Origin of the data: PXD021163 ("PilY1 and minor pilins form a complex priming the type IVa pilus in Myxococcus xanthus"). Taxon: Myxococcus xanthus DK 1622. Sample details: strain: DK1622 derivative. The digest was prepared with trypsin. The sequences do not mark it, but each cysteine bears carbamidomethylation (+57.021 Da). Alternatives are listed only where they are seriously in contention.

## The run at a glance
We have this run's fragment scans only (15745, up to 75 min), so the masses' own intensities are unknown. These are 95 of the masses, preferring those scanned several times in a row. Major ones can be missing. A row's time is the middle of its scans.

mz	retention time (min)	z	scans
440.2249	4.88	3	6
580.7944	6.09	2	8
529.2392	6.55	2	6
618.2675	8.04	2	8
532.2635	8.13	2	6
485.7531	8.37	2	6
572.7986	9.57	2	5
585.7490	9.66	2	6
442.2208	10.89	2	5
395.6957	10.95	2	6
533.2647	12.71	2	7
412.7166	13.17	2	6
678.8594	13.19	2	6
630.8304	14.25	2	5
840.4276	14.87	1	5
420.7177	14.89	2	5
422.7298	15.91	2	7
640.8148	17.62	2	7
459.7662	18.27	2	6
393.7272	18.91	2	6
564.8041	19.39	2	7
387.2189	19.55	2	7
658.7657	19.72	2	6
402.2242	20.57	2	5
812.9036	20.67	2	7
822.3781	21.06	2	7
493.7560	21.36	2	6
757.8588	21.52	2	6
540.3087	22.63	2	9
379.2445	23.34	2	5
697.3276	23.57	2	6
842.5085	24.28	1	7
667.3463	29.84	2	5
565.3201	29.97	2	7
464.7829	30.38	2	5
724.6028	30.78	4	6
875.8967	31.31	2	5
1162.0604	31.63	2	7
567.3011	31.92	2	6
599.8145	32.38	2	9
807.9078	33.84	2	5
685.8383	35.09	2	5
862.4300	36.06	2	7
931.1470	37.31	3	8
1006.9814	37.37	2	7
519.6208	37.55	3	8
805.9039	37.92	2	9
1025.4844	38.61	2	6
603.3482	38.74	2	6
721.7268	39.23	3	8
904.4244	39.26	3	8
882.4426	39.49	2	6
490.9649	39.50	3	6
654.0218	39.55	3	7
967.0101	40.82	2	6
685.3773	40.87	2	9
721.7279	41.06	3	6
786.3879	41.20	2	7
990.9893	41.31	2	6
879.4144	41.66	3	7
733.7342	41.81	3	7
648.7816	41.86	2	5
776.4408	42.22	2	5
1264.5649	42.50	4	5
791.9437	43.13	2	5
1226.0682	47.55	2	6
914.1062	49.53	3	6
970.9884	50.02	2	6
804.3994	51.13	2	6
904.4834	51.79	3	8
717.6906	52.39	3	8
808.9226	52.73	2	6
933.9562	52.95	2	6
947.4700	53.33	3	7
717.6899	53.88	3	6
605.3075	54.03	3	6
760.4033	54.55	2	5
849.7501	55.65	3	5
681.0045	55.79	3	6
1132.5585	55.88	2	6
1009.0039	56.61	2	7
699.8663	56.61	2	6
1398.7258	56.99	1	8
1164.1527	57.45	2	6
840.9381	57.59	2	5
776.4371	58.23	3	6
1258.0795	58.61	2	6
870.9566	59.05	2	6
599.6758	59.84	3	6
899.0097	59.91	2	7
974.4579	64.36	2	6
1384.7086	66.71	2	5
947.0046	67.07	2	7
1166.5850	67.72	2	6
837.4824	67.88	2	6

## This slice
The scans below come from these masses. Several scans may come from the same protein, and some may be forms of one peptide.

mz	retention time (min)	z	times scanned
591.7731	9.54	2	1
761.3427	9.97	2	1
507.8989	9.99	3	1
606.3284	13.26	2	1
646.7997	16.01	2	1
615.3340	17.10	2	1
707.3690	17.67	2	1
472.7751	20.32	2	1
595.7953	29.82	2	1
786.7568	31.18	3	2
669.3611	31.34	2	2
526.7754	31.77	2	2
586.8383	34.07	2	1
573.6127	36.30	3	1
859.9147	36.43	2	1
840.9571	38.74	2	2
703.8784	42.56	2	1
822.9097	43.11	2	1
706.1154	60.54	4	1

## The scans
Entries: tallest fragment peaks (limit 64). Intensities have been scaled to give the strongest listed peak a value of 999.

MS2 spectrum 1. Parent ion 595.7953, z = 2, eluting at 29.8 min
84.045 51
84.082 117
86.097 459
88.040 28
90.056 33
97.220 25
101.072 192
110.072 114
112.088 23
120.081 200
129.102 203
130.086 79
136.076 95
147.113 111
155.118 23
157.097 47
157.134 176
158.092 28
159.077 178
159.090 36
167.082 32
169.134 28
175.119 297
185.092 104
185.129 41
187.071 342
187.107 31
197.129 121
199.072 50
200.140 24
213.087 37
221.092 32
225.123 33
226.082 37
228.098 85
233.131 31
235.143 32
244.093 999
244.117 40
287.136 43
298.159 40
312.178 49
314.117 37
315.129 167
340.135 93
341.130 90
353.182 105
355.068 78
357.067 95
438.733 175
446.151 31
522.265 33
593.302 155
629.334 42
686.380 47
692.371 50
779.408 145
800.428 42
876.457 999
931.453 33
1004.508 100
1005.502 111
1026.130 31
Top candidate: DAGAPSVAAFER
Certainty: very high, 99%
Fragment matches:
- 84.045: E-18 immonium
- 88.040: a(1)
- 112.088: R-17 immonium
- 120.081: F immonium
- 157.097: PS-28 internal
- 158.092: y(1)-17
- 159.077: a(2)
- 167.082: PS-18 internal
- 175.119: y(1)
- 185.092: PS internal
- 187.071: b(2)
- 187.107: SV internal
- 226.082: b(3)-18
- 244.093: b(3)
- 287.136: y(2)-17
- 315.129: b(4)
- 438.733: y(8)^2+
- 522.265: y(4)
- 593.302: y(5)
- 692.371: y(6)
- 779.408: y(7)
- 876.457: y(8)
- 1004.508: y(10)

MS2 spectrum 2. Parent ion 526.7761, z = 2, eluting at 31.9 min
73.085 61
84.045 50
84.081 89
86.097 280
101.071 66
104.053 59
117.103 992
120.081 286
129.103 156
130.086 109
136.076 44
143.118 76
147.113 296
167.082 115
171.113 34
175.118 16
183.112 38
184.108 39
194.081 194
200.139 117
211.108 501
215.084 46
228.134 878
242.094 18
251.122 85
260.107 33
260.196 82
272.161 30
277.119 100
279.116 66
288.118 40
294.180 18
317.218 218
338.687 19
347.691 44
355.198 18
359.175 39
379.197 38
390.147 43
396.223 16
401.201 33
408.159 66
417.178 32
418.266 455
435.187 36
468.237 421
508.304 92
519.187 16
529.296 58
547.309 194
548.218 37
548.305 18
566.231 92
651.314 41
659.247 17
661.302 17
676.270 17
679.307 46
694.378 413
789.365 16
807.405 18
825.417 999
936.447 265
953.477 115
Top candidate: VQMFETGIK
Certainty: very high, 99%
Fragment matches:
- 84.045: E-18 immonium
- 84.081: K-17 immonium
- 86.097: L/I immonium
- 101.071: Q immonium
- 104.053: M immonium
- 120.081: F immonium
- 129.103: y(1)-18
- 130.086: y(1)-17
- 143.118: GI-28 internal
- 147.113: y(1)
- 171.113: GI internal
- 200.139: a(2)
- 211.108: b(2)-17
- 228.134: b(2)
- 251.122: MF-28 internal
- 260.107: QM internal
- 260.196: y(2)
- 272.161: TGI internal
- 277.119: FE internal
- 279.116: MF internal
- 288.118: ETG internal
- 317.218: y(3)
- 338.687: y(6)-18^2+
- 347.691: y(6)^2+
- 359.175: b(3)
- 390.147: MFE-18 internal
- 401.201: ETGI internal
- 408.159: MFE internal
- 418.266: y(4)
- 435.187: FETG internal
- 468.237: y(8)-18^2+
- 529.296: y(5)-18
- 547.309: y(5)
- 694.378: y(6)
- 807.405: y(7)-18
- 825.417: y(7)
- 936.447: y(8)-17
- 953.477: y(8)

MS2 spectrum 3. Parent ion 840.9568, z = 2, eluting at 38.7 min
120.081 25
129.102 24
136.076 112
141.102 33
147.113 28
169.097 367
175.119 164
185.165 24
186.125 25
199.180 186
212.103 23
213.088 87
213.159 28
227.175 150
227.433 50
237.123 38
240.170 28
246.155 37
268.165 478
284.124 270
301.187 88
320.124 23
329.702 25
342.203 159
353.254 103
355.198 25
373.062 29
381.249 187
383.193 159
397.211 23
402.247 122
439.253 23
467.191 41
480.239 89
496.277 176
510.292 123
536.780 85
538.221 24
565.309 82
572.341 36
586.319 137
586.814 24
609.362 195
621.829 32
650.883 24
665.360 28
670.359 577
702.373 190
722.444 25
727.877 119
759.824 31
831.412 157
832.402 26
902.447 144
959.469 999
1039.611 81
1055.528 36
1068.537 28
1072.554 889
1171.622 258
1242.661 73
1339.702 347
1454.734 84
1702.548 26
Top candidate: ILDPAVIGAEHYGVAR
Certainty: very high, 99%
Fragment matches:
- 136.076: Y immonium
- 141.102: PA-28 internal
- 169.097: PA internal
- 175.119: y(1)
- 185.165: VI-28 internal
- 199.180: a(2)
- 213.088: DP internal
- 213.159: VI internal
- 227.175: b(2)
- 246.155: y(2)
- 268.165: PAV internal
- 284.124: DPA internal
- 342.203: b(3)
- 381.249: PAVI internal
- 383.193: DPAV internal
- 397.211: LDPA internal
- 402.247: y(4)
- 439.253: b(4)
- 480.239: y(9)^2+
- 510.292: b(5)
- 536.780: y(10)^2+
- 565.309: y(5)
- 586.319: y(11)^2+
- 609.362: b(6)
- 621.829: y(12)^2+
- 670.359: y(13)^2+
- 702.373: y(6)
- 722.444: b(7)
- 727.877: y(14)^2+
- 831.412: y(7)
- 902.447: y(8)
- 959.469: y(9)
- 1055.528: y(10)-17
- 1072.554: y(10)
- 1171.622: y(11)
- 1242.661: y(12)
- 1339.702: y(13)
- 1454.734: y(14)

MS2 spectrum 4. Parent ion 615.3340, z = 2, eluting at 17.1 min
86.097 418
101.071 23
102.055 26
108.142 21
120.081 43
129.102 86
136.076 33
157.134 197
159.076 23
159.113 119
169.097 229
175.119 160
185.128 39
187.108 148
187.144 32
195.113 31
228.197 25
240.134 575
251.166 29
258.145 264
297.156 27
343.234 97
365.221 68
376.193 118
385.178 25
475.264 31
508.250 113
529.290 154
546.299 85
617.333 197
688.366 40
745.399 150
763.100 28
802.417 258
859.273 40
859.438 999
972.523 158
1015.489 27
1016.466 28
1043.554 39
Top candidate: VSAIGGGAAAVGGSR
Certainty: very high, 99%
Fragment matches:
- 86.097: L/I immonium
- 157.134: AI-28 internal
- 159.076: SA internal
- 159.113: a(2)
- 169.097: b(2)-18
- 175.119: y(1)
- 185.128: AI internal
- 187.108: b(2)
- 240.134: b(3)-18
- 258.145: b(3)
- 376.193: y(4)
- 475.264: y(5)
- 546.299: y(6)
- 617.333: y(7)
- 745.399: y(9)
- 802.417: y(10)
- 859.438: y(11)
- 972.523: y(12)
- 1043.554: y(13)

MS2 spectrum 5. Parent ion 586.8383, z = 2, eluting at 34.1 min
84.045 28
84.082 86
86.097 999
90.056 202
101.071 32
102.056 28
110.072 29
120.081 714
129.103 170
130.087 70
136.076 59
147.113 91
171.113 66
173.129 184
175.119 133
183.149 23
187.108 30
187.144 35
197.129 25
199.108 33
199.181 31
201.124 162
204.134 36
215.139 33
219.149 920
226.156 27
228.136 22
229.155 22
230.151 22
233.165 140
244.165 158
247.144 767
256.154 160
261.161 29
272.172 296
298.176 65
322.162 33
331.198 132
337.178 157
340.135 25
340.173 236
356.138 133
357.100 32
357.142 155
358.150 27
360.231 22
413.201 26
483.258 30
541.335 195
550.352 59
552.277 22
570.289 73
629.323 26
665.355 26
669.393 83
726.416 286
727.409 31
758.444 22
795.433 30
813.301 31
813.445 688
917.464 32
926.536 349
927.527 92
Top candidate: VFISGGAPLSPK
Certainty: very high, 99%
Fragment matches:
- 84.082: K-17 immonium
- 86.097: L/I immonium
- 120.081: F immonium
- 129.103: y(1)-18
- 130.087: y(1)-17
- 147.113: y(1)
- 173.129: IS-28 internal
- 201.124: IS internal
- 219.149: a(2)
- 226.156: y(2)-18
- 233.165: FI-28 internal
- 244.165: y(2)
- 247.144: b(2)
- 261.161: FI internal
- 298.176: y(6)-17^2+
- 331.198: y(3)
- 360.231: b(3)
- 541.335: y(5)
- 669.393: y(7)
- 726.416: y(8)
- 795.433: y(9)-18
- 813.445: y(9)
- 926.536: y(10)

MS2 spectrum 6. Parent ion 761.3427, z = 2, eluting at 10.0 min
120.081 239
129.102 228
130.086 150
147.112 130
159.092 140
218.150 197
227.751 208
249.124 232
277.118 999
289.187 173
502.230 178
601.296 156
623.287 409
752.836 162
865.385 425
Top candidate: FEVSGHTDSTGDAAK
Certainty: high, 90%
Fragment matches:
- 120.081: F immonium
- 129.102: y(1)-18
- 130.086: y(1)-17
- 147.112: y(1)
- 218.150: y(2)
- 249.124: a(2)
- 277.118: b(2)
- 289.187: y(3)
- 502.230: b(5)-18
- 623.287: y(13)^2+
- 752.836: prec-17^2+
- 865.385: y(9)

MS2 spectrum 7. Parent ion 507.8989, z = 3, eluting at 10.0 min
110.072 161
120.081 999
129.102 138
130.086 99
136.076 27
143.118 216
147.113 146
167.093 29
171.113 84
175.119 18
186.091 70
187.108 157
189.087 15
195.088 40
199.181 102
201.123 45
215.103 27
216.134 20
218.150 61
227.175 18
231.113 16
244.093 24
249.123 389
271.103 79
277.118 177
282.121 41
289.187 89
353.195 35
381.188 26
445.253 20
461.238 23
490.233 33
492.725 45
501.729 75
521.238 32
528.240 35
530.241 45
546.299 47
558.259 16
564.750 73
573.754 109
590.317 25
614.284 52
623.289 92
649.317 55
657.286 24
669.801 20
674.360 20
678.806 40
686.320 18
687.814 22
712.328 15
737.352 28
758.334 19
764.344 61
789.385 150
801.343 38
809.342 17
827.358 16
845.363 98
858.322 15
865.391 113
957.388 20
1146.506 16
The same neutral mass as scan 6, at another charge and at about the same time. Recurring here: scan 6's b(2), y(1), y(2), y(3), y(9) and y(13)^2+.
Top candidate: FEVSGHTDSTGDAAK
Certainty: very high, 99%
Fragment matches:
- 110.072: H immonium
- 120.081: F immonium
- 129.102: y(1)-18
- 130.086: y(1)-17
- 147.113: y(1)
- 167.093: GH-28 internal
- 187.108: VS internal
- 189.087: ST internal
- 195.088: GH internal
- 201.123: y(2)-17
- 218.150: y(2)
- 244.093: GDA internal
- 249.123: a(2)
- 277.118: b(2)
- 282.121: SGH internal
- 289.187: y(3)
- 381.188: VSGH internal
- 461.238: y(5)
- 492.725: y(10)-18^2+
- 501.729: y(10)^2+
- 521.238: y(11)-18^2+
- 530.241: y(11)^2+
- 564.750: y(12)-18^2+
- 573.754: y(12)^2+
- 614.284: y(13)-18^2+
- 623.289: y(13)^2+
- 649.317: y(7)
- 678.806: y(14)-18^2+
- 687.814: y(14)^2+
- 764.344: y(8)
- 865.391: y(9)
- 1146.506: y(12)

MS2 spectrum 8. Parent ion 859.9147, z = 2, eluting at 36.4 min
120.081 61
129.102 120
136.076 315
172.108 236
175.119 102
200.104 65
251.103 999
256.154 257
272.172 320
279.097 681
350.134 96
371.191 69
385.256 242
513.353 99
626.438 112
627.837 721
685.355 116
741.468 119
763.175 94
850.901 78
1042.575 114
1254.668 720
Top candidate: DYADPDSVDDIKLPR
Certainty: very high, 99%
Fragment matches:
- 136.076: Y immonium
- 175.119: y(1)
- 251.103: a(2)
- 272.172: y(2)
- 279.097: b(2)
- 350.134: b(3)
- 385.256: y(3)
- 513.353: y(4)
- 626.438: y(5)
- 627.837: y(11)^2+
- 685.355: y(12)^2+
- 741.468: y(6)
- 850.901: prec-18^2+
- 1254.668: y(11)

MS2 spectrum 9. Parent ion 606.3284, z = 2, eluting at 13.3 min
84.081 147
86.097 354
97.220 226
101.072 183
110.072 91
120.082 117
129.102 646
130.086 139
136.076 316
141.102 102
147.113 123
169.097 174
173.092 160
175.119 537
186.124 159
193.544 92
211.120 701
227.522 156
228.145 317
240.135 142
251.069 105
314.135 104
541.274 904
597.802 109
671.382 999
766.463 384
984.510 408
Top candidate: ARPTDPLSQAR
Certainty: high, 90%
Fragment matches:
- 86.097: L/I immonium
- 101.072: Q immonium
- 175.119: y(1)
- 211.120: b(2)-17
- 228.145: b(2)
- 314.135: PTD internal
- 541.274: b(5)
- 671.382: y(6)
- 984.510: y(9)

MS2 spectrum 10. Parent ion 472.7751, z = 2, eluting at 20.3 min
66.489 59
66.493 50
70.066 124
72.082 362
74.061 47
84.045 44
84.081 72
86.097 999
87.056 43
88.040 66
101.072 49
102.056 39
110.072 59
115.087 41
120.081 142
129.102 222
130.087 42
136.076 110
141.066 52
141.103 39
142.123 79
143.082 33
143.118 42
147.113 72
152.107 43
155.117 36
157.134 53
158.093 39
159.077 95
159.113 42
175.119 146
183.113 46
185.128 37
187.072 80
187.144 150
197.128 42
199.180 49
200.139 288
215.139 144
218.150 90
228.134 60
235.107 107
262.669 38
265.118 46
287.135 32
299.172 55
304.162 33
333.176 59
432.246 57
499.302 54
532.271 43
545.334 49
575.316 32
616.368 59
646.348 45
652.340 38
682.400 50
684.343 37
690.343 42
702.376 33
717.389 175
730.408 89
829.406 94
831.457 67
Top candidate: LTNALVDAK
Certainty: very high, 99%
Fragment matches:
- 72.082: V immonium
- 74.061: T immonium
- 84.081: K-17 immonium
- 86.097: L/I immonium
- 87.056: N immonium
- 88.040: D immonium
- 129.102: y(1)-18
- 130.087: y(1)-17
- 147.113: y(1)
- 157.134: AL-28 internal
- 159.077: DA-28 internal
- 185.128: AL internal
- 187.072: DA internal
- 187.144: a(2)
- 197.128: b(2)-18
- 200.139: y(2)-18
- 215.139: b(2)
- 218.150: y(2)
- 287.135: TNA internal
- 299.172: NAL internal
- 333.176: y(3)
- 432.246: y(4)
- 545.334: y(5)
- 616.368: y(6)
- 730.408: y(7)
- 831.457: y(8)

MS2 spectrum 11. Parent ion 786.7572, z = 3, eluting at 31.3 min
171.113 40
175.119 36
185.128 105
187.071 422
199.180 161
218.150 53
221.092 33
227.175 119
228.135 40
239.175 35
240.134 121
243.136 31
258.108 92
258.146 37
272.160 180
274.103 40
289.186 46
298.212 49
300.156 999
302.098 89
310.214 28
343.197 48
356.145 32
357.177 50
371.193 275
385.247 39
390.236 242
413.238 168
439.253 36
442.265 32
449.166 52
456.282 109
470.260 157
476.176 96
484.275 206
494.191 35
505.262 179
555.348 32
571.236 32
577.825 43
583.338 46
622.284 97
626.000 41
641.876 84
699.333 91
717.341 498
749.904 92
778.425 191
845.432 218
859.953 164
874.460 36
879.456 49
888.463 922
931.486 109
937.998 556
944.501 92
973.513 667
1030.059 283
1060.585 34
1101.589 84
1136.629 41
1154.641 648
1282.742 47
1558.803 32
Top candidate: GEIIAVGYGSEKPLVKPDDTAAK
Certainty: very high, 99%
Fragment matches:
- 171.113: AV internal
- 185.128: IA internal
- 187.071: b(2)
- 199.180: II-28 internal
- 218.150: y(2)
- 221.092: GY internal
- 227.175: II internal
- 228.135: AVG internal
- 240.134: EK-18 internal
- 243.136: EI internal
- 258.146: EK internal
- 272.160: a(3)
- 274.103: GSE internal
- 289.186: y(3)
- 298.212: IIA internal
- 300.156: b(3)
- 310.214: PLV internal
- 385.247: a(4)
- 390.236: y(4)
- 413.238: b(4)
- 456.282: a(5)
- 484.275: b(5)
- 505.262: y(5)
- 571.236: PDDTAA internal
- 577.825: y(11)^2+
- 641.876: y(12)^2+
- 699.333: y(7)-18
- 717.341: y(7)
- 749.904: y(14)^2+
- 778.425: y(15)^2+
- 845.432: y(8)
- 859.953: y(16)^2+
- 879.456: y(17)-18^2+
- 888.463: y(17)^2+
- 937.998: y(18)^2+
- 944.501: y(9)
- 973.513: y(19)^2+
- 1030.059: y(20)^2+
- 1136.629: y(11)-18
- 1154.641: y(11)
- 1282.742: y(12)

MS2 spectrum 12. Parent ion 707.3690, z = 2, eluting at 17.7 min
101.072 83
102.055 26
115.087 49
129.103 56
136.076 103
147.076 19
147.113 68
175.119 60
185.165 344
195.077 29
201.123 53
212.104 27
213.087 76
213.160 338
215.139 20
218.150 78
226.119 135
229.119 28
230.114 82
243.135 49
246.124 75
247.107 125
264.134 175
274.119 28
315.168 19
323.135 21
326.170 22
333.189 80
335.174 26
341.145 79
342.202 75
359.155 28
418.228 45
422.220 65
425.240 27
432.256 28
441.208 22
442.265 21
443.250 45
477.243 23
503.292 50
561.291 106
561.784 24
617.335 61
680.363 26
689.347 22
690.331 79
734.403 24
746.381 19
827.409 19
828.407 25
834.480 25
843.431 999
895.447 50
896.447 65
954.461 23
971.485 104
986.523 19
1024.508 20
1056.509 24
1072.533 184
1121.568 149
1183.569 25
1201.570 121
Top candidate: VLETQPENAVASR
Certainty: very high, 99%
Fragment matches:
- 101.072: Q immonium
- 102.055: E immonium
- 175.119: y(1)
- 185.165: a(2)
- 212.104: TQ-18 internal
- 213.160: b(2)
- 215.139: LE-28 internal
- 226.119: QP internal
- 230.114: TQ internal
- 243.135: LE internal
- 323.135: PEN-18 internal
- 333.189: y(3)
- 341.145: PEN internal
- 342.202: b(3)
- 359.155: ETQ internal
- 422.220: y(8)^2+
- 425.240: b(4)-18
- 432.256: y(4)
- 443.250: b(4)
- 477.243: y(9)-18^2+
- 503.292: y(5)
- 617.335: y(6)
- 746.381: y(7)
- 843.431: y(8)
- 954.461: y(9)-17
- 971.485: y(9)
- 1072.533: y(10)
- 1183.569: y(11)-18
- 1201.570: y(11)

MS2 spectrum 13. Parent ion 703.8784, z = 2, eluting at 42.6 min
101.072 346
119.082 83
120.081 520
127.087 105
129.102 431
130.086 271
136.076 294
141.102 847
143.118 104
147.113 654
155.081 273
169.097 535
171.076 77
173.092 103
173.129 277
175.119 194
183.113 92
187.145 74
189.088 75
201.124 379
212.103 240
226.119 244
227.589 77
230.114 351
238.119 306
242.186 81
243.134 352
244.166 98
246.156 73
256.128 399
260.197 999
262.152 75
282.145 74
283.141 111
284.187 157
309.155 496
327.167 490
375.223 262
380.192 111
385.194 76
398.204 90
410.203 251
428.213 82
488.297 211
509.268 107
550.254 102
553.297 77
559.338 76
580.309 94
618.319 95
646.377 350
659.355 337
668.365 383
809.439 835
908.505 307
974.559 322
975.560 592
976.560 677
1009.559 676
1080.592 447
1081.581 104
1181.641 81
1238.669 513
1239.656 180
Top candidate: APGTATVYSALDLK
Certainty: very high, 99%
Fragment matches:
- 127.087: PG-28 internal
- 129.102: y(1)-18
- 130.086: y(1)-17
- 136.076: Y immonium
- 141.102: a(2)
- 147.113: y(1)
- 155.081: PG internal
- 169.097: b(2)
- 173.092: TA internal
- 173.129: TV-28 internal
- 183.113: TV-18 internal
- 201.124: TV internal
- 212.103: GTA-18 internal
- 226.119: b(3)
- 230.114: GTA internal
- 238.119: PGT-18 internal
- 242.186: y(2)-18
- 256.128: PGT internal
- 260.197: y(2)
- 309.155: b(4)-18
- 327.167: b(4)
- 375.223: y(3)
- 380.192: b(5)-18
- 398.204: b(5)
- 428.213: PGTAT internal
- 580.309: b(7)-18
- 646.377: y(6)
- 659.355: y(13)-18^2+
- 668.365: y(13)^2+
- 809.439: y(7)
- 908.505: y(8)
- 1009.559: y(9)
- 1080.592: y(10)
- 1181.641: y(11)
- 1238.669: y(12)

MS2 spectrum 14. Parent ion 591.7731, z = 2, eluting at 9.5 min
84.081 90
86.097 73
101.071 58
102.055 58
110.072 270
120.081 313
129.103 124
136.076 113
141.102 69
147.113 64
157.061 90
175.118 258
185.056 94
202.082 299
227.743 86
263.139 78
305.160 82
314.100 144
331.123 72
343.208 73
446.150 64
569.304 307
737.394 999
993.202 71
Top candidate: SNEDPAPEAPR
Certainty: very high, 99%
Fragment matches:
- 102.055: E immonium
- 175.118: y(1)
- 185.056: b(2)-17
- 202.082: b(2)
- 314.100: b(3)-17
- 331.123: b(3)
- 343.208: y(3)
- 446.150: b(4)
- 569.304: y(5)
- 737.394: y(7)

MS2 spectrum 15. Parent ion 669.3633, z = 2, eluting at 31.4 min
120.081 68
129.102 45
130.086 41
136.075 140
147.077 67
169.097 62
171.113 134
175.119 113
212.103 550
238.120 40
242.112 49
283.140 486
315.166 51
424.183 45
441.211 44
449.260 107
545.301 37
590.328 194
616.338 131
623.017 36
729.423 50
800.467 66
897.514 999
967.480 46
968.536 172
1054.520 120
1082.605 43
Top candidate: ASPNAPALAEAGLR
Certainty: very high, 99%
Fragment matches:
- 169.097: AP internal
- 171.113: GL internal
- 175.119: y(1)
- 212.103: PN internal
- 238.120: b(3)-18
- 283.140: PNA internal
- 424.183: b(5)-17
- 441.211: b(5)
- 449.260: y(9)^2+
- 545.301: y(5)
- 590.328: y(12)^2+
- 616.338: y(6)
- 729.423: y(7)
- 800.467: y(8)
- 897.514: y(9)
- 968.536: y(10)
- 1082.605: y(11)

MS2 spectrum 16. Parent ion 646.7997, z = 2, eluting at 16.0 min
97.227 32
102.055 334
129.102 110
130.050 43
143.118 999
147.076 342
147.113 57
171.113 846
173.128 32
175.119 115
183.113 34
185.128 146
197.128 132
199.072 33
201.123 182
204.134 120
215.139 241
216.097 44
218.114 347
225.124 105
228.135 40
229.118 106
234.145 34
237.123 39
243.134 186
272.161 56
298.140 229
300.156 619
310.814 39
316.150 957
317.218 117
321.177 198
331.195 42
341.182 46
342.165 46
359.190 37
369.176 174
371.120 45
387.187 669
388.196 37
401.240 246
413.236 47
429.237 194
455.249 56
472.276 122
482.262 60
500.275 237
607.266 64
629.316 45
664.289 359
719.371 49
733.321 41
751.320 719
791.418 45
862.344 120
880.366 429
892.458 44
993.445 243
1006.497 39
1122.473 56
Top candidate: GLELESGGNDSSK
Certainty: very high, 99%
Fragment matches:
- 102.055: E immonium
- 129.102: y(1)-18
- 143.118: a(2)
- 147.113: y(1)
- 171.113: b(2)
- 215.139: LE-28 internal
- 225.124: LE-18 internal
- 234.145: y(2)
- 243.134: LE internal
- 272.161: a(3)
- 300.156: b(3)
- 321.177: y(3)
- 387.187: LESG internal
- 413.236: b(4)
- 607.266: y(6)
- 629.316: b(6)
- 664.289: y(7)
- 751.320: y(8)
- 862.344: y(9)-18
- 880.366: y(9)
- 993.445: y(10)

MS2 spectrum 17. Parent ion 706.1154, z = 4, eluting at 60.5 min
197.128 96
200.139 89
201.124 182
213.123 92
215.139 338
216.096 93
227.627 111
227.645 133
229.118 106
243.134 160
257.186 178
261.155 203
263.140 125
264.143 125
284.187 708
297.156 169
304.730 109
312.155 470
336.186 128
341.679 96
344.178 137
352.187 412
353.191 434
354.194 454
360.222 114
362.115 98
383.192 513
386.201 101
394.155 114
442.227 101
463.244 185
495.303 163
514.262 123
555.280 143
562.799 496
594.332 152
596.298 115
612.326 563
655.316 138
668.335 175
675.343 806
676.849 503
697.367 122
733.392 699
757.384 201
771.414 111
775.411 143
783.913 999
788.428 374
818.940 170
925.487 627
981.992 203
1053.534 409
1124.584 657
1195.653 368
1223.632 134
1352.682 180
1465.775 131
Top candidate: VTNANLSAAADNLTLEVAQHLGENTVR
Certainty: high, 90%
Fragment matches:
- 197.128: LT-18 internal
- 201.124: b(2)
- 215.139: LT internal
- 216.096: TN internal
- 229.118: EV internal
- 243.134: LE internal
- 297.156: b(3)-18
- 386.201: b(4)
- 463.244: y(8)^2+
- 562.799: y(10)^2+
- 596.298: b(6)-17
- 612.326: y(11)^2+
- 668.335: y(12)-17^2+
- 675.343: y(6)
- 676.849: y(12)^2+
- 733.392: y(13)^2+
- 771.414: b(8)
- 775.411: y(14)-17^2+
- 783.913: y(14)^2+
- 788.428: y(7)
- 925.487: y(8)
- 981.992: y(18)-17^2+
- 1053.534: y(9)
- 1124.584: y(10)
- 1223.632: y(11)
- 1352.682: y(12)
- 1465.775: y(13)

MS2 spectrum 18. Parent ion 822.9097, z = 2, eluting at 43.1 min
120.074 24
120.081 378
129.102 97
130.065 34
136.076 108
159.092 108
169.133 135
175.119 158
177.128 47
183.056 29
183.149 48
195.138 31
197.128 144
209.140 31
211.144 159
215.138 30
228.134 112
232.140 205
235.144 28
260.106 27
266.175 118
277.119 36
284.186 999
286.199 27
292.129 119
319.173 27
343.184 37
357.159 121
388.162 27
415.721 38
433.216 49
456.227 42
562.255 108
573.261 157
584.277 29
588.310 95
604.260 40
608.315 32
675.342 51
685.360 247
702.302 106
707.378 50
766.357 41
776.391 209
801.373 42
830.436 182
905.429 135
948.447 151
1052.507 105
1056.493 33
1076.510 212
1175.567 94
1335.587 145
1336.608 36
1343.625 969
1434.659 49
Top candidate: IPVCVQFVEPEDGR
Certainty: very high, 99%
Fragment matches:
- 120.081: F immonium
- 175.119: y(1)
- 183.149: a(2)
- 211.144: b(2)
- 232.140: y(2)
- 357.159: PVC internal
- 388.162: CVQ internal
- 456.227: PVCV internal
- 573.261: y(5)
- 702.302: y(6)
- 766.357: y(13)^2+
- 801.373: y(7)
- 948.447: y(8)
- 1076.510: y(9)
- 1175.567: y(10)
- 1335.587: y(11)
- 1434.659: y(12)

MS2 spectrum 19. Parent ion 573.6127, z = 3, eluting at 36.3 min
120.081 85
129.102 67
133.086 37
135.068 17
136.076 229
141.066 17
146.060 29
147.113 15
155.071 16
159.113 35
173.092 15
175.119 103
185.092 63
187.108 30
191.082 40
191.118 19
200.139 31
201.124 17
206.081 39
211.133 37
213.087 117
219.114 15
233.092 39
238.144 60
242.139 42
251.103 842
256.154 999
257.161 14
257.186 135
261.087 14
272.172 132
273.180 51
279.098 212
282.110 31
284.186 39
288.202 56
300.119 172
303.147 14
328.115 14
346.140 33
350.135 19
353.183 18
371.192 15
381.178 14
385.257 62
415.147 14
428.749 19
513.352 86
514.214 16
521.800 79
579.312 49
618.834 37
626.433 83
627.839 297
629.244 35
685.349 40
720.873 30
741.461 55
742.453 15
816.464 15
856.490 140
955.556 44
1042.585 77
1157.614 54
Same neutral mass as scan 8, in a different charge state and at about the same time. The peaks in common include scan 8's y(1), y(2), y(3), y(4), y(5), y(6), y(11)^2+ and y(12)^2+.
Top candidate: DYADPDSVDDIKLPR
Certainty: very high, 99%
Fragment matches:
- 136.076: Y immonium
- 159.113: SV-28 internal
- 175.119: y(1)
- 185.092: DP-28 internal
- 187.108: SV internal
- 213.087: DP internal
- 251.103: a(2)
- 261.087: b(2)-18
- 272.172: y(2)
- 279.098: b(2)
- 282.110: PDS-18 internal
- 300.119: PDS internal
- 328.115: DPD internal
- 350.135: b(3)
- 385.257: y(3)
- 415.147: DPDS internal
- 428.749: y(7)^2+
- 513.352: y(4)
- 514.214: PDSVD internal
- 521.800: y(9)^2+
- 579.312: y(10)^2+
- 618.834: y(11)-18^2+
- 626.433: y(5)
- 627.839: y(11)^2+
- 629.244: PDSVDD internal
- 685.349: y(12)^2+
- 720.873: y(13)^2+
- 741.461: y(6)
- 856.490: y(7)
- 955.556: y(8)
- 1042.585: y(9)
- 1157.614: y(10)

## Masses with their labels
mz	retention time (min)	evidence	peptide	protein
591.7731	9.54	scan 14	SNEDPAPEAPR	Uncharacterized protein (Q1CVP9)
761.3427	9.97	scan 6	FEVSGHTDSTGDAAK	OmpA family protein (Q1D206)
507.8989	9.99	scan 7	FEVSGHTDSTGDAAK	OmpA family protein (Q1D206)
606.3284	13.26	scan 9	ARPTDPLSQAR	Tetratricopeptide repeat protein (Q1D745)
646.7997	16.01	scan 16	GLELESGGNDSSK	Serine/threonine protein kinase (Q1DB32)
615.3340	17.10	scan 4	VSAIGGGAAAVGGSR	Uncharacterized protein (Q1CVP9)
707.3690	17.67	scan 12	VLETQPENAVASR	Tetratricopeptide repeat protein (Q1D745)
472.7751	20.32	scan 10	LTNALVDAK	OmpA family protein (Q1D206)
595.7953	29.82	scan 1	DAGAPSVAAFER	Tetratricopeptide repeat protein (Q1D745)
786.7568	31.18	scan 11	GEIIAVGYGSEKPLVKPDDTAAK	OmpA family protein (Q1D206)
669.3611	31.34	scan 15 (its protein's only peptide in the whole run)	ASPNAPALAEAGLR	TfuA-like core domain-containing protein (Q1D9Q5) (rests on one peptide)
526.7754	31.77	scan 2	VQMFETGIK	atpD
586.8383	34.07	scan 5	VFISGGAPLSPK	Long-chain-fatty-acid--CoA ligase (Q1D855)
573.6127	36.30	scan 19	DYADPDSVDDIKLPR	vegA
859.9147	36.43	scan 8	DYADPDSVDDIKLPR	vegA
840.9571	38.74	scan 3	ILDPAVIGAEHYGVAR	atpD
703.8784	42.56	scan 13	APGTATVYSALDLK	Serine/threonine protein kinase (Q1D3X2)
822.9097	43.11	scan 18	IPVCVQFVEPEDGR	Serine/threonine protein kinase (Q1D3X2)
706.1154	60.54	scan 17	VTNANLSAAADNLTLEVAQHLGENTVR	atpD

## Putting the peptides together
- Scans 1, 9 and 12: 3 peptides of Tetratricopeptide repeat protein (MXAN_3329, Q1D745). These scans cover residues 35-45, 120-131 and 439-451 of its 459 residues.
- Scans 2, 3 and 17: 3 peptides of ATP synthase subunit beta (atpD, Q1CX36). These scans cover residues 37-63, 134-142 and 362-377 of its 481 residues.
- Scans 4 and 14: 2 peptides of Uncharacterized protein (MXAN_7418, Q1CVP9). These scans cover residues 32-42 and 345-359 of its 415 residues.
- Scans 6, 7, 10 and 11: 3 peptides of OmpA family protein (MXAN_5164, Q1D206). These scans cover residues 77-85, 98-112 and 136-158 of its 171 residues.
- Scans 13 and 18: 2 peptides of Serine/threonine protein kinase (MXAN_4482, Q1D3X2). These scans cover residues 607-620 and 631-644 of its 650 residues.